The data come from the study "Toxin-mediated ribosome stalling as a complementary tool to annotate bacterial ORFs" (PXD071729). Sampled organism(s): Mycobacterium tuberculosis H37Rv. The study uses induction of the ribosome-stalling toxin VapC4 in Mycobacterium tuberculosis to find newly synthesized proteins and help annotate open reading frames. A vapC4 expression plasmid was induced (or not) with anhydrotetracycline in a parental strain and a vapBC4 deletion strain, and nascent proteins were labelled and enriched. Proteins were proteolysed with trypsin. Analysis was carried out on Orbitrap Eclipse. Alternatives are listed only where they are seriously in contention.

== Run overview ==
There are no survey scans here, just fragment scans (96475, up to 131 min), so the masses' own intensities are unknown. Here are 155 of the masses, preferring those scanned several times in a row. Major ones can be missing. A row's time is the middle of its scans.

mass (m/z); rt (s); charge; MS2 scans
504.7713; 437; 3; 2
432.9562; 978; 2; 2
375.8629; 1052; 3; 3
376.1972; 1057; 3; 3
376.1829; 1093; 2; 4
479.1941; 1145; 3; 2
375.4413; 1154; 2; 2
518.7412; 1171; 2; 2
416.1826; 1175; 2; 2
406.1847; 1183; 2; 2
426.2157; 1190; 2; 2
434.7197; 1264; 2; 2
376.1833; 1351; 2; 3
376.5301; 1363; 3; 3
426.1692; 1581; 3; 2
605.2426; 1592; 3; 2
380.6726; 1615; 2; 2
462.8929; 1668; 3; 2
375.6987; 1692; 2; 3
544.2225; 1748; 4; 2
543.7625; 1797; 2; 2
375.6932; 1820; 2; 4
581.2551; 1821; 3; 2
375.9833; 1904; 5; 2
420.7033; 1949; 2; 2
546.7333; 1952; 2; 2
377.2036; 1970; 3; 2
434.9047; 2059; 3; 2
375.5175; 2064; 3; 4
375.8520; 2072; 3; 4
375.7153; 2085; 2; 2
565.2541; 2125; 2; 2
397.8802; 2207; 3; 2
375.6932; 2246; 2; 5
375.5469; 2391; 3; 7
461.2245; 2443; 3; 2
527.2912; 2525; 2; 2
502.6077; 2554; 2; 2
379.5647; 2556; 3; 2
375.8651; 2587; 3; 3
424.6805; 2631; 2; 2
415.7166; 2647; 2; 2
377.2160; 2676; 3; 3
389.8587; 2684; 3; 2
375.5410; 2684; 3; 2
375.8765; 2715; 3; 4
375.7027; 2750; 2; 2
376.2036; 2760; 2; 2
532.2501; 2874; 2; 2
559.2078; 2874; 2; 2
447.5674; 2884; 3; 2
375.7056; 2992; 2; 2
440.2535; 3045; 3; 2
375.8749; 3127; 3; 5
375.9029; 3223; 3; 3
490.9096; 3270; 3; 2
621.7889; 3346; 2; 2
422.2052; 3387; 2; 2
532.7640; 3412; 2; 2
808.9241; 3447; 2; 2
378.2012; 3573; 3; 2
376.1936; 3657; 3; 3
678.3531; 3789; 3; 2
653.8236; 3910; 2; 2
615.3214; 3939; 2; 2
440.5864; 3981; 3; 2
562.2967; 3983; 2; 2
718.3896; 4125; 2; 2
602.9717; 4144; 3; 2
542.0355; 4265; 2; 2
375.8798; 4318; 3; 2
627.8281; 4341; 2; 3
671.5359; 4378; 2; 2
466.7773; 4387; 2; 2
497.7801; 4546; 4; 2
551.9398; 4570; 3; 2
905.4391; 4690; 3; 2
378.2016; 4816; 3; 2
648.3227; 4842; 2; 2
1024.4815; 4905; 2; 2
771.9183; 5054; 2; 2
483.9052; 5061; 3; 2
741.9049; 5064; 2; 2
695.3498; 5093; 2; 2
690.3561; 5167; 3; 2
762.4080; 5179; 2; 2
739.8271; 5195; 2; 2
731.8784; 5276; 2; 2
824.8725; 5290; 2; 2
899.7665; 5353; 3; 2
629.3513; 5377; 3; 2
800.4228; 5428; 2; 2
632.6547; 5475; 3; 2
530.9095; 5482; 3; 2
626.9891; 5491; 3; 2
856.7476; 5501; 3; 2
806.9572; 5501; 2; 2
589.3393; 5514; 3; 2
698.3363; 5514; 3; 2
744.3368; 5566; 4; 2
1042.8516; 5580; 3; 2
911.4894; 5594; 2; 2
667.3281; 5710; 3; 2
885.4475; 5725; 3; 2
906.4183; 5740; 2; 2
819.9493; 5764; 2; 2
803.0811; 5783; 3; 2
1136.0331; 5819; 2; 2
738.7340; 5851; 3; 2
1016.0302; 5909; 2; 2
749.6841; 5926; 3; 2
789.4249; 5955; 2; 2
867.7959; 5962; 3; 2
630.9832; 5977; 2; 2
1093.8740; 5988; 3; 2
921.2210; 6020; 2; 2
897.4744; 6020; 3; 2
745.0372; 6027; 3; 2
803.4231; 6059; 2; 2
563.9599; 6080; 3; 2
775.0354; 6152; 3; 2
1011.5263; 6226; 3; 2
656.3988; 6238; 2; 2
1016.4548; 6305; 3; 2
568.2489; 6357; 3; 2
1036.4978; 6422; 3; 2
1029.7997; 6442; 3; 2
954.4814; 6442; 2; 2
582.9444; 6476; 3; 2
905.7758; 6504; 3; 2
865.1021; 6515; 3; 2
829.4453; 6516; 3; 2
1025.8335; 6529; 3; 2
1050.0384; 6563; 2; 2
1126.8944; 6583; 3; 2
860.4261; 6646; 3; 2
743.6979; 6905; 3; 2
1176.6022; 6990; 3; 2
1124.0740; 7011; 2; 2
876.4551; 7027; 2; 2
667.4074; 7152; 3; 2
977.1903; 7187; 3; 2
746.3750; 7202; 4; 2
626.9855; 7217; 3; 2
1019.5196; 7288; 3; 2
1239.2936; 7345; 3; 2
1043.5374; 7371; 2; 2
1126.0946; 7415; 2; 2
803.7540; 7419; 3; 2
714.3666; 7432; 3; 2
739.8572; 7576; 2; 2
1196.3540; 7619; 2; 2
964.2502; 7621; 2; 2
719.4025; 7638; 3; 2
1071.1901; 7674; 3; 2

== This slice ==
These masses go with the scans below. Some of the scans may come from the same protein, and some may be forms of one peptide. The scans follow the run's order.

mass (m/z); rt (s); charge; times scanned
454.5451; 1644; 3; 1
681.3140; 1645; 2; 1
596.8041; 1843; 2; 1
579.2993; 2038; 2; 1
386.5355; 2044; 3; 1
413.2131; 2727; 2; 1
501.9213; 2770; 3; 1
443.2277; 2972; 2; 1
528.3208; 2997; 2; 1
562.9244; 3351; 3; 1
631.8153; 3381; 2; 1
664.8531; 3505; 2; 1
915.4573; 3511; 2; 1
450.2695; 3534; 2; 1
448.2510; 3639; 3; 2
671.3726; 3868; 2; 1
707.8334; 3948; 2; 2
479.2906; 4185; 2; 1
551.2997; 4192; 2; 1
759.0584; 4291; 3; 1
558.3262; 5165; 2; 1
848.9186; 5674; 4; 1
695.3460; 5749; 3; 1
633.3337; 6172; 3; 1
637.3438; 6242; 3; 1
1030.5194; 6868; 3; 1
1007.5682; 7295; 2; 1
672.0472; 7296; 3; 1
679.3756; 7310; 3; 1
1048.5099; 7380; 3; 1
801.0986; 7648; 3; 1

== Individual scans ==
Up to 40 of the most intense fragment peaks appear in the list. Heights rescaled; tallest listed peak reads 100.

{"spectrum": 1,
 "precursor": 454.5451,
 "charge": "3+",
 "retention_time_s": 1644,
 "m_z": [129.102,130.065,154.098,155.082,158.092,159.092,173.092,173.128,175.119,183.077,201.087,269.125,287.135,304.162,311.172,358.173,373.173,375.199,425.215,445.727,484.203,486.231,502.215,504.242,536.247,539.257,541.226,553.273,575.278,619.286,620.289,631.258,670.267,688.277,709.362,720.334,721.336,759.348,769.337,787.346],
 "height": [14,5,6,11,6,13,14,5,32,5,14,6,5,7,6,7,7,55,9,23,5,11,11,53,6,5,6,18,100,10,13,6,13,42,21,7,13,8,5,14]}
Candidate: KEDEEGVAEAER [firm]
Interpreted peaks: y5 at 575.28, y3 at 375.20, y4 at 504.24, b6 at 688.28, y1 at 175.12, internal AE-CO at 173.09, internal AE at 201.09, b7 at 787.35, b6-H2O at 670.27, y4-H2O at 486.23, b4 at 502.22, a7 at 759.35, y3-NH3 at 358.17, y2 at 304.16, b3 at 373.17, y1-NH3 at 158.09, b5 at 631.26, b4-H2O at 484.20, internal AE-H2O at 183.08, y2-NH3 at 287.14, b7-H2O at 769.34

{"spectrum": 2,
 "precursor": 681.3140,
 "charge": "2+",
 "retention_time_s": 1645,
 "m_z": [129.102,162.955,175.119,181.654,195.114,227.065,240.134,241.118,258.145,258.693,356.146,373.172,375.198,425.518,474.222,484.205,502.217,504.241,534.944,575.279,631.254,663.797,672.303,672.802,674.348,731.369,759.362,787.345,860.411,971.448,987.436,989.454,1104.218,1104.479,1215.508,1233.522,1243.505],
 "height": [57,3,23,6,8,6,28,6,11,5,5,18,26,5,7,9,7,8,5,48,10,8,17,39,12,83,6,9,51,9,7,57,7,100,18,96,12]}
The same neutral mass as scan 1, in a different charge state and at about the same time. Shared peaks include that scan's b3, b4, b5, b7, y1, y3, y4 and y5.
Candidate: KEDEEGVAEAER [firm]
Interpreted peaks: y10 at 1104.48, y11 at 1233.52, y7 at 731.37, y9 at 989.45, y8 at 860.41, y5 at 575.28, prec-NH3++ at 672.80, b2-H2O at 240.13, y3 at 375.20, y1 at 175.12, y11-H2O at 1215.51, b3 at 373.17, prec-H2O++ at 672.30, y6 at 674.35, b2 at 258.15, b5 at 631.25, b7 at 787.35, b4-H2O at 484.21, y9-H2O at 971.45, y4 at 504.24, a4 at 474.22, b4 at 502.22, b2-NH3 at 241.12, b3-NH3 at 356.15

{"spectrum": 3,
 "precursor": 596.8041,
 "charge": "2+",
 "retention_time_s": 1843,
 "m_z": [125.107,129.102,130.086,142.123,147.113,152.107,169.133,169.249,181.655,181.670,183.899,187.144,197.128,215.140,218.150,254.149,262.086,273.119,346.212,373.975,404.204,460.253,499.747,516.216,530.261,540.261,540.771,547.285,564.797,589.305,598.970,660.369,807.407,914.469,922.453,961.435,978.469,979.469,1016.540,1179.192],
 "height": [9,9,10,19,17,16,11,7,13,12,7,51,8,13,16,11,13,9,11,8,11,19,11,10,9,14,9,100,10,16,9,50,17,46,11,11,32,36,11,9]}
Candidate: LTGNM[+15.9949]ISNQAK [firm]
Interpreted peaks: y5 at 547.29, a2 at 187.14, y6 at 660.37, y9-CH4SO at 914.47, y9 iso1 at 979.47, y9 at 978.47, y4 at 460.25, y7 at 807.41, y1 at 147.11, y2 at 218.15, y10++ at 540.26, b2 at 215.14, internal NM[+15.9949] at 262.09, b3-H2O at 254.15, y9-NH3 at 961.44, y7++ at 404.20, y3 at 346.21, y1-NH3 at 130.09, b5-NH3 at 516.22, internal TGN at 273.12, y1-H2O at 129.10, y5-NH3 at 530.26, b2-H2O at 197.13

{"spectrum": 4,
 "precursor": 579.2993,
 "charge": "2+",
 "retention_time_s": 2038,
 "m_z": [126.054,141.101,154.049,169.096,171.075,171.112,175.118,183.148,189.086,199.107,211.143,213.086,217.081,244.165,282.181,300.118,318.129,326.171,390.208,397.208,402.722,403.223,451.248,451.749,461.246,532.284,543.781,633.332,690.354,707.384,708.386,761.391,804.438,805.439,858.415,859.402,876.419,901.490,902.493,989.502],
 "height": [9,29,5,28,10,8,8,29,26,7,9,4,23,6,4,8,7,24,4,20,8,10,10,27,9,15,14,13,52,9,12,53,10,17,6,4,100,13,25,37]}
Candidate: APIDAGTAASQR [firm]
Interpreted peaks: y9 at 876.42, y8 at 761.39, y7 at 690.35, y10 at 989.50, a2 at 141.10, internal PI-CO at 183.15, b2 at 169.10, internal PID at 326.17, b4 at 397.21, y5 at 532.28, y11++ at 543.78, y6 at 633.33, internal PI at 211.14, y4 at 461.25, y1 at 175.12, b3 at 282.18, y3 at 390.21
Apparently also in the isolation window: SETSETPTPPPHQTPK, 3+, precursor 578.62. Ions: b2 at 217.08, y2 at 244.17, b3 at 318.13, y6 at 707.38, y7 at 804.44, y8 at 901.49

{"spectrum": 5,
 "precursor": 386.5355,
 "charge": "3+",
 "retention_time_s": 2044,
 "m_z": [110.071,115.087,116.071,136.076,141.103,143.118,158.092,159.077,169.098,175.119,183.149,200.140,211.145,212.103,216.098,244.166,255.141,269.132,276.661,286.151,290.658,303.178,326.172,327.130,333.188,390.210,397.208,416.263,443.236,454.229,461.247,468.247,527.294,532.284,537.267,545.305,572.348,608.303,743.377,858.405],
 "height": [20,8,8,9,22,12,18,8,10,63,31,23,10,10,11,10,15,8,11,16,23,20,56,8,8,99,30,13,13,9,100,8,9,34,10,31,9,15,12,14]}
The same neutral mass as scan 4, in a different charge state and at about the same time. Recurring here: that scan's b2, b4, y1, y3, y4 and y5.
Candidate: APIDAGTAASQR [firm]
Interpreted peaks: y4 at 461.25, y3 at 390.21, y1 at 175.12, internal PID at 326.17, y5 at 532.28, internal PI-CO at 183.15, b4 at 397.21, a2 at 141.10, y2 at 303.18, y1-NH3 at 158.09, y2-NH3 at 286.15, b7-H2O at 608.30, y9-H2O at 858.41, y4-H2O at 443.24, y8-H2O at 743.38, internal SQ at 216.10, internal PI at 211.15, b2 at 169.10, internal PIDAG at 454.23, b5 at 468.25, internal GT at 159.08

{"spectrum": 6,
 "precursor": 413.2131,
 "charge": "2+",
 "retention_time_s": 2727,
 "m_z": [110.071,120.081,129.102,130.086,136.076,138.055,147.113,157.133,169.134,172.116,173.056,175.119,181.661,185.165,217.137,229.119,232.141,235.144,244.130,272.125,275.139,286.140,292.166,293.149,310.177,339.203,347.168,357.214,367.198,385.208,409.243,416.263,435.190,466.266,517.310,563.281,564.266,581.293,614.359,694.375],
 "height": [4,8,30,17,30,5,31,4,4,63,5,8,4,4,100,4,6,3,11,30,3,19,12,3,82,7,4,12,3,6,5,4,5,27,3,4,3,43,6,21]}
Candidate: MIDGVYK [firm]
Interpreted peaks: a2 at 217.14, y2 at 310.18, y5 at 581.29, y1 at 147.11, y1-H2O at 129.10, internal DGV at 272.13, imm. Y at 136.08, y4 at 466.27, y6 at 694.38, internal IDG at 286.14, y1-NH3 at 130.09, y2-H2O at 292.17, internal IDGV at 385.21, y3 at 409.24, internal DGVY at 435.19, internal DG at 173.06, internal ID at 229.12, y5-H2O at 563.28, y2-NH3 at 293.15, y5-NH3 at 564.27

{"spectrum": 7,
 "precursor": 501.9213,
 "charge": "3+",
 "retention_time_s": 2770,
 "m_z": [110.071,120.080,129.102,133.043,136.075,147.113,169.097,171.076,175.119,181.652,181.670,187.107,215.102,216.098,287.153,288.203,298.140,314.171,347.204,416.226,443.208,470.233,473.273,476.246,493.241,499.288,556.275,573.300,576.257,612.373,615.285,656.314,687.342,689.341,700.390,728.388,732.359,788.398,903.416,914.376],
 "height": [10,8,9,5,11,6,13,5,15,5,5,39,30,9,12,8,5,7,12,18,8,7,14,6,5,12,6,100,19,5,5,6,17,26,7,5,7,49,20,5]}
Candidate: KLADAIC[+57.0215]SGDPTGAK [good]
Interpreted peaks: y5 at 473.27, b5 at 499.29, y1-H2O at 129.10, y8 at 732.36, y1 at 147.11, b6 at 612.37, imm. C(cam) at 133.04
Apparently also in the isolation window: DVVLC[+57.0215]PGSR, 2+, precursor 501.76. Ions: y1 at 175.12, b2 at 215.10, b3 at 314.17, y4 at 416.23, y5 at 576.26, y6 at 689.34

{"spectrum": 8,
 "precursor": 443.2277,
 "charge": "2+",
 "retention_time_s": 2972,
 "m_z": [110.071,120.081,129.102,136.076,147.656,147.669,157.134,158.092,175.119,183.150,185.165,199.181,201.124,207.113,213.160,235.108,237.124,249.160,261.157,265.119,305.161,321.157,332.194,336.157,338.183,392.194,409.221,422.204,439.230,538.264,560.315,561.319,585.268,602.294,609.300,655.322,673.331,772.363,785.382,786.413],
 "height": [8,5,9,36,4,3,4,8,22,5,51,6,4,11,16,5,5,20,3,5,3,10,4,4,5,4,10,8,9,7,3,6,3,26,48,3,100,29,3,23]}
Candidate: IYAESFR [firm]
Interpreted peaks: y5 at 609.30, imm. Y at 136.08, y6 at 772.36, y1 at 175.12, a2 at 249.16, y3 at 409.22, y1-NH3 at 158.09, y4 at 538.26, imm. F at 120.08, y3-NH3 at 392.19, y2-NH3 at 305.16
Apparently also in the isolation window: VLAYTYR, 2+, precursor 443.25. Ions: b2 at 213.16, y2 at 338.18, y3 at 439.23, y4 at 602.29, y5 at 673.33, y6 at 786.41

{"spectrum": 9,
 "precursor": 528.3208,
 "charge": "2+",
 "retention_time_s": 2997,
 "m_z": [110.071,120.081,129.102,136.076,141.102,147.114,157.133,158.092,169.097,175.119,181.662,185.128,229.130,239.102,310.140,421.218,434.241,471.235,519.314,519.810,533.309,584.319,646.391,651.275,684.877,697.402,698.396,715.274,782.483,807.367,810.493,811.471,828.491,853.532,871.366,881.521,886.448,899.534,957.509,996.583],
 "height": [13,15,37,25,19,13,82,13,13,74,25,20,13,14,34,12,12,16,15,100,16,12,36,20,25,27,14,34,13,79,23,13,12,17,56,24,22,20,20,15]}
Candidate: RANEILLAR [firm]
Interpreted peaks: prec-NH3++ at 519.81, y1 at 175.12, b6 at 697.40, b8 at 881.52, b7 at 810.49, y8 at 899.53, a8 at 853.53, b4 at 471.24, prec-H2O++ at 519.31, y2-NH3 at 229.13, y1-NH3 at 158.09, y7-NH3 at 811.47, y7 at 828.49, b5 at 584.32

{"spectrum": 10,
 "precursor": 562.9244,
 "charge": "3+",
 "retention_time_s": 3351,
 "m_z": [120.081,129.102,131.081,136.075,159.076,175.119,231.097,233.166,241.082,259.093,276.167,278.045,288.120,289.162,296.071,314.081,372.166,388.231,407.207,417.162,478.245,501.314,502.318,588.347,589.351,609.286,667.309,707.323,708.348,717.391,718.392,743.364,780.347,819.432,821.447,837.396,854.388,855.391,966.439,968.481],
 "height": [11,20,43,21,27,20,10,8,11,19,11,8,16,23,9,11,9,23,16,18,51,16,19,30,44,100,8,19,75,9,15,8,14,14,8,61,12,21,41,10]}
Candidate: YHALAGEYGGPC[+57.0215]YAR with an M+2 precursor [tentative]
Interpreted peaks: imm. Y at 136.08, y1 at 175.12, y7 at 780.35, b3 at 372.17

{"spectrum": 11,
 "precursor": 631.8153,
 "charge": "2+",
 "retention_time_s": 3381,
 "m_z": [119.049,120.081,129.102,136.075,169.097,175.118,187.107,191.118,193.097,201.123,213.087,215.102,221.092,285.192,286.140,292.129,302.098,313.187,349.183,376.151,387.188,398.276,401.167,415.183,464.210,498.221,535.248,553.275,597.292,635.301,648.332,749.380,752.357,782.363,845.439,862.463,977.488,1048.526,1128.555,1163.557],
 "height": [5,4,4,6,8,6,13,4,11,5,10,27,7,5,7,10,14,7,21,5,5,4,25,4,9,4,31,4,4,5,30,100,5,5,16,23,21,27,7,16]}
Candidate: VDADITIADSSR [firm]
Interpreted peaks: y7 at 749.38, y5 at 535.25, y6 at 648.33, y10 at 1048.53, b2 at 215.10, b4 at 401.17, y8 at 862.46, y3 at 349.18, y9 at 977.49, y8-NH3 at 845.44, y11 at 1163.56, internal DAD at 302.10, a2 at 187.11, y4 at 464.21, b3 at 286.14, y1 at 175.12, internal IADS at 387.19, internal DADI at 415.18, b6-H2O at 597.29

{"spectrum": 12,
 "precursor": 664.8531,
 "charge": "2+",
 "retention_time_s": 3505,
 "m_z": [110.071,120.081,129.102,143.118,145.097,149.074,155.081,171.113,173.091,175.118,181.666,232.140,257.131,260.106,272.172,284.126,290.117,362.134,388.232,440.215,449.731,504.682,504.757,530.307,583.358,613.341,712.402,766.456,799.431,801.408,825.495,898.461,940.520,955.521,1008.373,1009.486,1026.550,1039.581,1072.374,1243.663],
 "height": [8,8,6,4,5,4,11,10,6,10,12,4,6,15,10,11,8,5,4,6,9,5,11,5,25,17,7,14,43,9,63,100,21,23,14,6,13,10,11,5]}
Candidate: AAM[+15.9949]VDPVVVAANR [good]
Interpreted peaks: b9 at 898.46, y8 at 825.50, y9 at 940.52, y1 at 175.12, y10 at 1039.58, b3 at 290.12, b5-CH4SO at 440.22, internal M[+15.9949]VD at 362.13, y5 at 530.31
Apparently also in the isolation window: ATEAGVSEPTLPR, 2+, precursor 664.35. Ions: b2 at 173.09, y2 at 272.17, y5 at 583.36, y6 at 712.40, y7 at 799.43, y9 at 955.52, y10 at 1026.55

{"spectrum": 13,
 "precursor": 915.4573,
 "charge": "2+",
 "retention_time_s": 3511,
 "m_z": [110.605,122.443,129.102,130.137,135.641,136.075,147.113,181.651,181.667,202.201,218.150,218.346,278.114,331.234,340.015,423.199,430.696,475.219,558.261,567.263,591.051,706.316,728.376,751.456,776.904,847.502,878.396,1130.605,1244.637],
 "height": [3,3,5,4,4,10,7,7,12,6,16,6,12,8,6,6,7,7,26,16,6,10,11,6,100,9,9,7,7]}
Candidate: YNPPNGGPADTAATTAIAK [good]
Interpreted peaks: y17++ at 776.90, y2 at 218.15, b2 at 278.11, y16++ at 728.38, imm. Y at 136.08, y3 at 331.23, y12 at 1130.61, y1 at 147.11, y14 at 1244.64, internal NPPN at 423.20, y1-H2O at 129.10

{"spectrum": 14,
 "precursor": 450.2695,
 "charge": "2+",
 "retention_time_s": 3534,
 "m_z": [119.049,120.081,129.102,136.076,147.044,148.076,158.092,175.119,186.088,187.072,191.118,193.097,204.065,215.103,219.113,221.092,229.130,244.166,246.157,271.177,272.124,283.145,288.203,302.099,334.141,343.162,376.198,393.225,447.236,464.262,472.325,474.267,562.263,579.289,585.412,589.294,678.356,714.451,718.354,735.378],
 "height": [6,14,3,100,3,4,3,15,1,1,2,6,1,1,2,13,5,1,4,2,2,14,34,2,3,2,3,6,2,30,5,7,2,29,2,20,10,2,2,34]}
Candidate: ANEILLAR [good]
Interpreted peaks: y1 at 175.12, y2-NH3 at 229.13, y4 at 472.33, y2 at 246.16, a2 at 158.09, y6 at 714.45, y5 at 585.41, b2 at 186.09
Apparently also in the isolation window: YGVDAFAR, 2+, precursor 449.73. Ions: b2 at 221.09, y3 at 393.23, y4 at 464.26, y5 at 579.29, y6 at 678.36, y7 at 735.38

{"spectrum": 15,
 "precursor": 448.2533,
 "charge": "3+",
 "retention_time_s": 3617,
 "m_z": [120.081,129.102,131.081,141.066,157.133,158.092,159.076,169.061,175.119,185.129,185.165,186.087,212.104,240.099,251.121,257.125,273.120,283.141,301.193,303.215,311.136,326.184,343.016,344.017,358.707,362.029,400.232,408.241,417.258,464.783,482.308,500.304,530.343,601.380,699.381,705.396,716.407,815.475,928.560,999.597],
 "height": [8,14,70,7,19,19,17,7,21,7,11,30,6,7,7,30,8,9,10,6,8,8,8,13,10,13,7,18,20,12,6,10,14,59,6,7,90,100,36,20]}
Candidate: SANAAIVDAINKR [firm]
Interpreted peaks: y7 at 815.48, y6 at 716.41, a2 at 131.08, y5 at 601.38, y8 at 928.56, internal AN at 186.09, internal ANA at 257.13, y1 at 175.12, y9 at 999.60, y3 at 417.26, internal AI-CO at 157.13, y1-NH3 at 158.09, y7++ at 408.24, b2 at 159.08, y4 at 530.34, y8++ at 464.78, y6++ at 358.71, y5++ at 301.19, y9++ at 500.30, b3 at 273.12, b2-H2O at 141.07, internal AI at 185.13, y3-NH3 at 400.23, y6-NH3 at 699.38, y2 at 303.22

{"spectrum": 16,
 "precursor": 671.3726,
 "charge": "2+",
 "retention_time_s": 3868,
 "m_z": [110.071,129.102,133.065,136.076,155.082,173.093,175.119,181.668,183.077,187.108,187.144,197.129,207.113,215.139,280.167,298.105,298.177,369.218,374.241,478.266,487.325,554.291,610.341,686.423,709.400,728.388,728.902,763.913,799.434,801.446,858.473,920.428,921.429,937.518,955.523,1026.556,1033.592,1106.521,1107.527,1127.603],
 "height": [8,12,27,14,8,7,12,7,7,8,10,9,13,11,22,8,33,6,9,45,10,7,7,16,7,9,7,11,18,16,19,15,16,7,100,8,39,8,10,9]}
Candidate: LTTAPGN[+0.9840]GAALGGLK [firm]
Interpreted peaks: y11 at 955.52, y11++ at 478.27, b3-H2O at 298.18, y10 at 858.47, y8 at 686.42, y9 at 801.45, y1-H2O at 129.10, b2 at 215.14, y5 at 487.33, a2 at 187.14, y13 at 1127.60, b2-H2O at 197.13, y4 at 374.24, y12 at 1026.56, internal PG at 155.08, internal TA at 173.09, b4-H2O at 369.22

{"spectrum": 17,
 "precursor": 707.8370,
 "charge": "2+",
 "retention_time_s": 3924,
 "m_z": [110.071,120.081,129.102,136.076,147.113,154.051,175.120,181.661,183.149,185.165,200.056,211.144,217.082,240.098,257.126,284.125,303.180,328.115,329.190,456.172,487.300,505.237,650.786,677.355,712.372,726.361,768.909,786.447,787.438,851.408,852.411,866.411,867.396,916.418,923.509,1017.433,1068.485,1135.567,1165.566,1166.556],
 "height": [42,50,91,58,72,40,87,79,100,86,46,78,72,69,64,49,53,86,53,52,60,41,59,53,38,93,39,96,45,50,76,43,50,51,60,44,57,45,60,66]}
Candidate: not identified

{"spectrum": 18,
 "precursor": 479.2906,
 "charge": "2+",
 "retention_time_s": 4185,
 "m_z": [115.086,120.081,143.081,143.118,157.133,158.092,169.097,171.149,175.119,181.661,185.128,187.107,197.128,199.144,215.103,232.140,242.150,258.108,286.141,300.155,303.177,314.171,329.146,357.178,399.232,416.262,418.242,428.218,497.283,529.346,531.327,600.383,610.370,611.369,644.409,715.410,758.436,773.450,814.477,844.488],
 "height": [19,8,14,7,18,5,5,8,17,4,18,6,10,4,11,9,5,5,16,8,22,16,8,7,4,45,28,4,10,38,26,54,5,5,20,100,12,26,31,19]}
Candidate: LAELLGVSR [good]
Interpreted peaks: y4 at 418.24, y7 at 773.45, y5 at 531.33, y6 at 644.41, y8 at 844.49, b2 at 185.13, a2 at 157.13, y1 at 175.12, b3 at 314.17, y1-NH3 at 158.09

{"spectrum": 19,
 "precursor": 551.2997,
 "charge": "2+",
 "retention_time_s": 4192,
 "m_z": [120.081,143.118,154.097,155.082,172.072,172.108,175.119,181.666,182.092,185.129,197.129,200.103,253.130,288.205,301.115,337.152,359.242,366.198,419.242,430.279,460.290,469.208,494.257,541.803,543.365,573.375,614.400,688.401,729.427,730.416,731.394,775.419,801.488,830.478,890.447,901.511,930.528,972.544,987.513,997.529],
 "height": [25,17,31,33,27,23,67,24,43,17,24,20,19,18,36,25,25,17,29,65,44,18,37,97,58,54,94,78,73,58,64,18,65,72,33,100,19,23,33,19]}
Candidate: NGELDISVVR [firm]
Interpreted peaks: y6 at 688.40, y1 at 175.12, y7 at 801.49, y5 at 573.38, y4 at 460.29, b3 at 301.12, b2 at 172.07, y8 at 930.53
Apparently also in the isolation window: QAATDALAALR, 2+, precursor 550.81. Ions: b2 at 200.10, y2 at 288.21, y3 at 359.24, y4 at 430.28, y5 at 543.37, y6 at 614.40, y7 at 729.43, y8 at 830.48, y9 at 901.51, y10 at 972.54

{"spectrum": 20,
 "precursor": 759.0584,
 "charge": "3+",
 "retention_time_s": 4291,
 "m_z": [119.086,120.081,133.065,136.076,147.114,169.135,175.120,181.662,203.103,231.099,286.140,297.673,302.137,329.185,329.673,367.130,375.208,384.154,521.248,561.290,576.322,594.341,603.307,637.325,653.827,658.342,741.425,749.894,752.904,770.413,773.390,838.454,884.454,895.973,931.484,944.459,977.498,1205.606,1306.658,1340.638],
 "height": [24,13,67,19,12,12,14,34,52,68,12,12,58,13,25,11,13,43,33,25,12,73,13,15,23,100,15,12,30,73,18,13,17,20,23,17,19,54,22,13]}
Candidate: TEALADGIVVTPSHNPPSDGGIK [good]
Interpreted peaks: y8 at 770.41, b2 at 231.10, b3 at 302.14, y12 at 1205.61, a2 at 203.10, y15++ at 752.90, y13++ at 653.83, y13 at 1306.66, y9 at 884.45, y12++ at 603.31, y1 at 147.11
Apparently also in the isolation window: YPLVDGQGNFGSPGNDPPAAM[+15.9949]R, 3+, precursor 759.35. Ions: y1 at 175.12, y5 at 561.29, y6 at 658.34, b7 at 773.39, b9 at 944.46

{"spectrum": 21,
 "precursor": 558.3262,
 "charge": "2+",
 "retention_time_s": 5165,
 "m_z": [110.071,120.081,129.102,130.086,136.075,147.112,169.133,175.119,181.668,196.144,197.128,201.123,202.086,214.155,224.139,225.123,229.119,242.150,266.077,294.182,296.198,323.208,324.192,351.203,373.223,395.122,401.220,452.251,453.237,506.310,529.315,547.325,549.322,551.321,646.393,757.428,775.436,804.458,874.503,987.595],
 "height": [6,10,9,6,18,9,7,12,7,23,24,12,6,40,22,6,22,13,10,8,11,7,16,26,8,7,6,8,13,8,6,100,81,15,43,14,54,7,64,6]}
Candidate: QLVEVPVGFK [firm]
Interpreted peaks: y5 at 547.33, prec-H2O++ at 549.32, y8 at 874.50, y7 at 775.44, y6 at 646.39, a2 at 214.16, y3 at 351.20, internal VP at 197.13, internal VE at 229.12, b2-H2O at 224.14, b3-NH3 at 324.19, b5-H2O at 551.32, y7-H2O at 757.43, b4-NH3 at 453.24, b2 at 242.15, internal VE-CO at 201.12, internal VPV at 296.20, imm. F at 120.08, y1 at 147.11, y1-H2O at 129.10, y2 at 294.18, b4-H2O at 452.25, b8-H2O at 804.46, internal VP-CO at 169.13, b3-H2O at 323.21, y1-NH3 at 130.09, internal PVGF at 401.22, b2-NH3 at 225.12, y9 at 987.60

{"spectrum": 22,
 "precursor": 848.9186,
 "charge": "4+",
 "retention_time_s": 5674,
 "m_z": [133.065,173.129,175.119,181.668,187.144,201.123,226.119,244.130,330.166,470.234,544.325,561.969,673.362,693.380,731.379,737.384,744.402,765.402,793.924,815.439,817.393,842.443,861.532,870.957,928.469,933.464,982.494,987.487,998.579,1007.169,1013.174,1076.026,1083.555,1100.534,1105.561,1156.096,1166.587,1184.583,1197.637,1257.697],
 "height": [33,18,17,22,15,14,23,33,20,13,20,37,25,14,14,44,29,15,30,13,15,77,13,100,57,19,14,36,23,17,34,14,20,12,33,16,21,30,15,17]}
Candidate: no peptide assigned
A peptide near this m/z would explain some peaks: AATLGATSTHATTPSGLDGPGGSGASTAHDLVVIFR, 4+, precursor 849.18. Ions: y1 at 175.12, b3 at 244.13, b11 at 982.49, y8 at 998.58, b13 at 1184.58, y11 at 1257.70

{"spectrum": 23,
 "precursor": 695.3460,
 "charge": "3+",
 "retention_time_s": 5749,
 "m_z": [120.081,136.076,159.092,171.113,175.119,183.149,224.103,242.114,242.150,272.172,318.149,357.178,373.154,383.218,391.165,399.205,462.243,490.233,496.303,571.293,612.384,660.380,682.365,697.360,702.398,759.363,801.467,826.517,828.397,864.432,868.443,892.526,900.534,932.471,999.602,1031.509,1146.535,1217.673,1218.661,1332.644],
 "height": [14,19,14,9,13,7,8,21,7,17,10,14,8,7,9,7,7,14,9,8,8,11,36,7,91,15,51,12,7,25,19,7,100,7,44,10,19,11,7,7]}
Candidate: IGADPLGGASVDYWGEIAHR [firm]
Interpreted peaks: y6 at 682.37, y16++ at 864.43, y7 at 868.44, imm. Y at 136.08, y9 at 1146.54, y14++ at 759.36, b4 at 357.18, imm. W at 159.09, y1 at 175.12, y8 at 1031.51, y4 at 496.30, b2 at 171.11, internal WGE at 373.15, y3 at 383.22, y11 at 1332.64, b3 at 242.15
Apparently also in the isolation window: ATSMVVVPVMLSR, 2+, precursor 695.38. Ions: b4 at 391.17, b5 at 490.23, y6 at 702.40, y7 at 801.47, y8 at 900.53, y9 at 999.60, y11 at 1217.67

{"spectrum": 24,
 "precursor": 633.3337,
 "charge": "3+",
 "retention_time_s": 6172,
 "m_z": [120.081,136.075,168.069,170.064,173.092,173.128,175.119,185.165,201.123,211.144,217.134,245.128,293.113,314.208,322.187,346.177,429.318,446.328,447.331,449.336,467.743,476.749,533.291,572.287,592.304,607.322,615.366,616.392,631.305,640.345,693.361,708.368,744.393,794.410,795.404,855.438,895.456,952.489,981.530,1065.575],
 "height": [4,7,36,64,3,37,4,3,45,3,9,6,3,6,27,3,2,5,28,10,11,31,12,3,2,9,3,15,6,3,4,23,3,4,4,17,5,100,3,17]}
Candidate: AAYEPTLAALTTTMTAAAK with an M+2 precursor [tentative]
Interpreted peaks: y2-NH3 at 201.12, imm. Y at 136.08, y9 at 895.46, y7 at 693.36, y8 at 794.41, y6 at 592.30

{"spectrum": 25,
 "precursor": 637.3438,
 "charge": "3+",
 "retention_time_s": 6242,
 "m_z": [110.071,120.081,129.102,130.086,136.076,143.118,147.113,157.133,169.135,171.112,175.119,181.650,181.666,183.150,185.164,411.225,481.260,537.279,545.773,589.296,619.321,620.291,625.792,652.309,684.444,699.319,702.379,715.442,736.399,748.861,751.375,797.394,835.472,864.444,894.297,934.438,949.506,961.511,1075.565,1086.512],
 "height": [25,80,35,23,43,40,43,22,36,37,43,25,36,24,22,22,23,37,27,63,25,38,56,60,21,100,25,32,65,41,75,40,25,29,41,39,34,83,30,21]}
Candidate: HGLDLTVVNPLVDATW[+3.9949]R [good]
Interpreted peaks: y8 at 961.51, y6 at 751.38, b7 at 736.40, y5 at 652.31, y1 at 175.12, y4 at 537.28, b9 at 949.51, y9 at 1075.57, imm. H at 110.07, b8 at 835.47, b6-H2O at 619.32, y8++ at 481.26

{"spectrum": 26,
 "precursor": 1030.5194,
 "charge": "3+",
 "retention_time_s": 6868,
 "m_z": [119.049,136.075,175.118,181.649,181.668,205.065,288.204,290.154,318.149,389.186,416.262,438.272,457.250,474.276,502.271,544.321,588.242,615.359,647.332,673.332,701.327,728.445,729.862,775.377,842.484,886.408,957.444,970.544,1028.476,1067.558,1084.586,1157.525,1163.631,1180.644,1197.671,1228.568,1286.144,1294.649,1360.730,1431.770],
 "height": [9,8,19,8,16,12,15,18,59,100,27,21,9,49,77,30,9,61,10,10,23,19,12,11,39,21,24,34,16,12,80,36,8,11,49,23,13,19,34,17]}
Candidate: M[+15.9949]GLAIPGTNW[+31.9898]IGQAAEAYLNQNIAQQLR [fair]
Interpreted peaks: b4 at 389.19, y9 at 1084.59, b5 at 502.27, y5 at 615.36, b3 at 318.15, a5 at 474.28, y10 at 1197.67, y7 at 842.48, y8 at 970.54, y11 at 1360.73, y4 at 544.32, y3 at 416.26, internal PGTNW[+31.9898]I at 701.33, b5-CH4SO at 438.27, y23++ at 1294.65, y1 at 175.12, y6 at 728.45, a3 at 290.15, y12 at 1431.77, y2 at 288.20, y23-NH3++ at 1286.14, b2 at 205.07, y9-NH3 at 1067.56, y10-NH3 at 1180.64, internal PGTNW[+31.9898] at 588.24, imm. Y at 136.08

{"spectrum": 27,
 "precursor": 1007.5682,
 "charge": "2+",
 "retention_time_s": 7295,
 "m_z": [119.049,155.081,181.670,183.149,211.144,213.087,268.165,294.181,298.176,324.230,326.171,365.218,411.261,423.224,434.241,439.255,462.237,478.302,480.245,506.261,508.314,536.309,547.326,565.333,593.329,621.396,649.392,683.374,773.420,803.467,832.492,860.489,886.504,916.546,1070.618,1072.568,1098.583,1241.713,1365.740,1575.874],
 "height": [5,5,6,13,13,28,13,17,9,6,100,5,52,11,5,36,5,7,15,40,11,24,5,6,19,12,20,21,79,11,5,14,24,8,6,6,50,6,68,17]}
Candidate: LPDIPIPGLPDIPGLPDFK [firm]
Interpreted peaks: b3 at 326.17, y7 at 773.42, y13 at 1365.74, a4 at 411.26, y10 at 1098.58, y4 at 506.26, b4 at 439.26, internal PD at 213.09, b5 at 536.31, y8 at 886.50, y13++ at 683.37, b6 at 649.39, internal PGLPDI at 593.33, y15 at 1575.87, y2 at 294.18, internal PGLPD at 480.25, a2 at 183.15, b2 at 211.14, internal IPG at 268.17, a6 at 621.40, b8 at 803.47, a5 at 508.31, internal PDIP at 423.22, a3 at 298.18, b9 at 916.55, internal PIPGL at 478.30, internal IPI at 324.23, b12 at 1241.71, internal PG at 155.08, internal PIPG at 365.22

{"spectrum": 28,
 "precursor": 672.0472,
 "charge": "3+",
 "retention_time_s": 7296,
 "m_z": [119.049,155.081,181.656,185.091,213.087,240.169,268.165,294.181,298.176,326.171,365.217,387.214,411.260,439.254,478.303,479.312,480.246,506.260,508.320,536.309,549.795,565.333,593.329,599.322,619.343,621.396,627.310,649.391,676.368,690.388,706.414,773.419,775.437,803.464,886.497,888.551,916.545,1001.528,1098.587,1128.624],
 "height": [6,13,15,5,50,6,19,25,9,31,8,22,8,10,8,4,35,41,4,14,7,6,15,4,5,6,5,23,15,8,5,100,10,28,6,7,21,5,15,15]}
The same neutral mass as scan 27, in a different charge state and at about the same time. Recurring here: scan 27's b6, b8, b9, y2, y4, y7, y8 and y10.
Candidate: LPDIPIPGLPDIPGLPDFK [firm]
Interpreted peaks: y7 at 773.42, internal PD at 213.09, y4 at 506.26, internal PGLPD at 480.25, b3 at 326.17, b8 at 803.46, y2 at 294.18, b6 at 649.39, y7++ at 387.21, b9 at 916.55, internal IPG at 268.17, internal PGLPDI at 593.33, y6 at 676.37, b11 at 1128.62, y10 at 1098.59, b5 at 536.31, internal PG at 155.08, b4 at 439.25, a3 at 298.18, internal PIPGL at 478.30, internal PIPG at 365.22, a4 at 411.26, a9 at 888.55, y10++ at 549.80, y8 at 886.50, a6 at 621.40, internal PD-CO at 185.09, y9 at 1001.53, y5 at 619.34, internal PGLPDF at 627.31

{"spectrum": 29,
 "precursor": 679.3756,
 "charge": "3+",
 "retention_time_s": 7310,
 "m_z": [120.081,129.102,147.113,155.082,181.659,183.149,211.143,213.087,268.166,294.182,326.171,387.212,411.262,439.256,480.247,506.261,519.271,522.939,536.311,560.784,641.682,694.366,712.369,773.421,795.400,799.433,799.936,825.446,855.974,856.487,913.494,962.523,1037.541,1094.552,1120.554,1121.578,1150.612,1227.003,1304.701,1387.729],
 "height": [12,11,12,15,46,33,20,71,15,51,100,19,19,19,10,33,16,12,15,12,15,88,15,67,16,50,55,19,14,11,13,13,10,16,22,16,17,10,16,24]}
Against scan 27, this peptide measures about 21.98 Da heavier. The peaks in common include scan 27's b2, b3, b4, b5, y2, y4 and y7. Shifted by that mass, divided by the ion's charge: scan 27's y10 to 1120.55, y13 to 1387.73, y13++ to 694.37.
Candidate: LPDIPIPGLPDIPGLPDFK with a sodium ion in place of a proton (+21.982 Da); the site is not settled [good]
Interpreted peaks: b3 at 326.17, y13++ at 694.37, internal PD at 213.09, y7 at 773.42, y15++ iso1 at 799.94, y2 at 294.18, y15++ at 799.43, y4 at 506.26, a2 at 183.15, y13 at 1387.73, y10 at 1120.55, b2 at 211.14, a4 at 411.26, b4 at 439.26, y7++ at 387.21, b11 at 1150.61, internal IPG at 268.17, internal PG at 155.08, y18+++ at 641.68, b5 at 536.31, y16++ at 855.97, y17++ at 913.49, y10++ at 560.78, y1 at 147.11, imm. F at 120.08, y1-H2O at 129.10, internal PGLPD at 480.25

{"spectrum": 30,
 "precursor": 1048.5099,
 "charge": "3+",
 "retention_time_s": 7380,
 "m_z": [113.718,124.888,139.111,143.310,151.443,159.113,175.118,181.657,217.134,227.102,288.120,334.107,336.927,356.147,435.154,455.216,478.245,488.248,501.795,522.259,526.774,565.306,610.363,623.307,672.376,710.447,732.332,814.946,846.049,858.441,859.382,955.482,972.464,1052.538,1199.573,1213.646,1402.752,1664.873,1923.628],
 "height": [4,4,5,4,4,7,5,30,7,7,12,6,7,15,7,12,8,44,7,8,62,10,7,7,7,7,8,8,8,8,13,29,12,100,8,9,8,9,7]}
Candidate: SVPEEVFEQIATDVLTGEM[+15.9949]PPGEALPSER [good]
Interpreted peaks: y10 at 1052.54, y10++ at 526.77, y4 at 488.25, y9 at 955.48, internal PEE at 356.15, internal ATD at 288.12, internal VPEE at 455.22, y11 at 1199.57, y9++ at 478.25, y8 at 858.44, internal TGEM[+15.9949] at 435.15, b6-H2O at 623.31, internal PE at 227.10, y6 at 672.38, a2 at 159.11, internal GEM[+15.9949] at 334.11, y1 at 175.12

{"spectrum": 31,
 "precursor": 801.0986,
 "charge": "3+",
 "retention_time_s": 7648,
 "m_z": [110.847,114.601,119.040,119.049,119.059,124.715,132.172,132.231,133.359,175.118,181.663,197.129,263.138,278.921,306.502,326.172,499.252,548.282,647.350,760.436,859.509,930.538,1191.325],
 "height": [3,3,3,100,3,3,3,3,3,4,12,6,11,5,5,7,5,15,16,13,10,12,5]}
Candidate: AAQDLLELANTSLMAVLVSQASR [good]
Interpreted peaks: y6 at 647.35, y5 at 548.28, y7 at 760.44, y9 at 930.54, y8 at 859.51, b5 at 499.25, y1 at 175.12

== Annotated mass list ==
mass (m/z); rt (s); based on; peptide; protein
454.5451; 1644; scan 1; KEDEEGVAEAER; espE
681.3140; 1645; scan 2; KEDEEGVAEAER; espE
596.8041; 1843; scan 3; LTGNM[+15.9949]ISNQAK; espE
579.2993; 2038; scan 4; APIDAGTAASQR; espE
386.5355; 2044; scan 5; APIDAGTAASQR; espE
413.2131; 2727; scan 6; MIDGVYK; espE
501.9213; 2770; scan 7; KLADAIC[+57.0215]SGDPTGAK; mce2R
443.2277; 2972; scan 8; IYAESFR; pgmA
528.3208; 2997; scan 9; RANEILLAR; pgmA
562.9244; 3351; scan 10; YHALAGEYGGPC[+57.0215]YAR with an M+2 precursor (only a guess); pgmA, if the peptide is right
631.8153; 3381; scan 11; VDADITIADSSR; Probable membrane glycine and proline rich protein (O53445)
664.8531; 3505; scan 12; AAM[+15.9949]VDPVVVAANR; PPE40
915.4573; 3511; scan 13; YNPPNGGPADTAATTAIAK; pgmA
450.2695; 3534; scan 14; ANEILLAR; pgmA
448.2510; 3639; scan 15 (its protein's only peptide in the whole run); SANAAIVDAINKR; mazE4 (rests on one peptide)
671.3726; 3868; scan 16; LTTAPGN[+0.9840]GAALGGLK; pgmA
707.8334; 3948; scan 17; no label; -
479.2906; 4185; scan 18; LAELLGVSR; mce2R
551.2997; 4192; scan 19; NGELDISVVR; mce2R
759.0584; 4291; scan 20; TEALADGIVVTPSHNPPSDGGIK; pgmA
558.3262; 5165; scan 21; QLVEVPVGFK; pgmA
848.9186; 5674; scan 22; no label; -
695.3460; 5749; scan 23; IGADPLGGASVDYWGEIAHR; pgmA
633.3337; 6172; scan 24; AAYEPTLAALTTTMTAAAK with an M+2 precursor (uncertain); mce2R, if the peptide is right
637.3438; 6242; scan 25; HGLDLTVVNPLVDATW[+3.9949]R; pgmA
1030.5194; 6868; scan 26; M[+15.9949]GLAIPGTNW[+31.9898]IGQAAEAYLNQNIAQQLR (uncertain); espE, if the peptide is right
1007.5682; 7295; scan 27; LPDIPIPGLPDIPGLPDFK; espE
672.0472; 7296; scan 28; LPDIPIPGLPDIPGLPDFK; espE
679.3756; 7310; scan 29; LPDIPIPGLPDIPGLPDFK and a sodium ion in place of a proton (+21.982 Da), position not fixed by the fragments; espE
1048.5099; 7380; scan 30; SVPEEVFEQIATDVLTGEM[+15.9949]PPGEALPSER; mce2R
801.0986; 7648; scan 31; AAQDLLELANTSLMAVLVSQASR; mce2R

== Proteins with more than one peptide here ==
- Scans 1, 2, 3, 4, 5, 6, 27, 28 and 29: 5 peptides of ESX-1 secretion-associated protein EspE (espE, P9WJD3). These scans cover residues 84-94, 109-115, 202-220 and 372-395 of its 402 residues. Scan 26 may belong here too.
- Scans 7, 18, 19, 30 and 31: 5 peptides of HTH-type transcriptional regulator Mce2R (mce2R, P9WMG5). These scans cover residues 10-38, 40-48, 93-102, 201-215 and 217-239 of its 240 residues. Scan 24 may belong here too.
- Scans 8, 9, 13, 14, 16, 20, 21, 23 and 25: 9 peptides of Probable phosphoglucomutase PgmA (Glucose phosphomutase) (PGM) (pgmA, I6Y2G3). These scans cover residues 135-185, 229-265, 368-377, 485-499 and 520-526 of its 547 residues. Scan 10 may belong here too.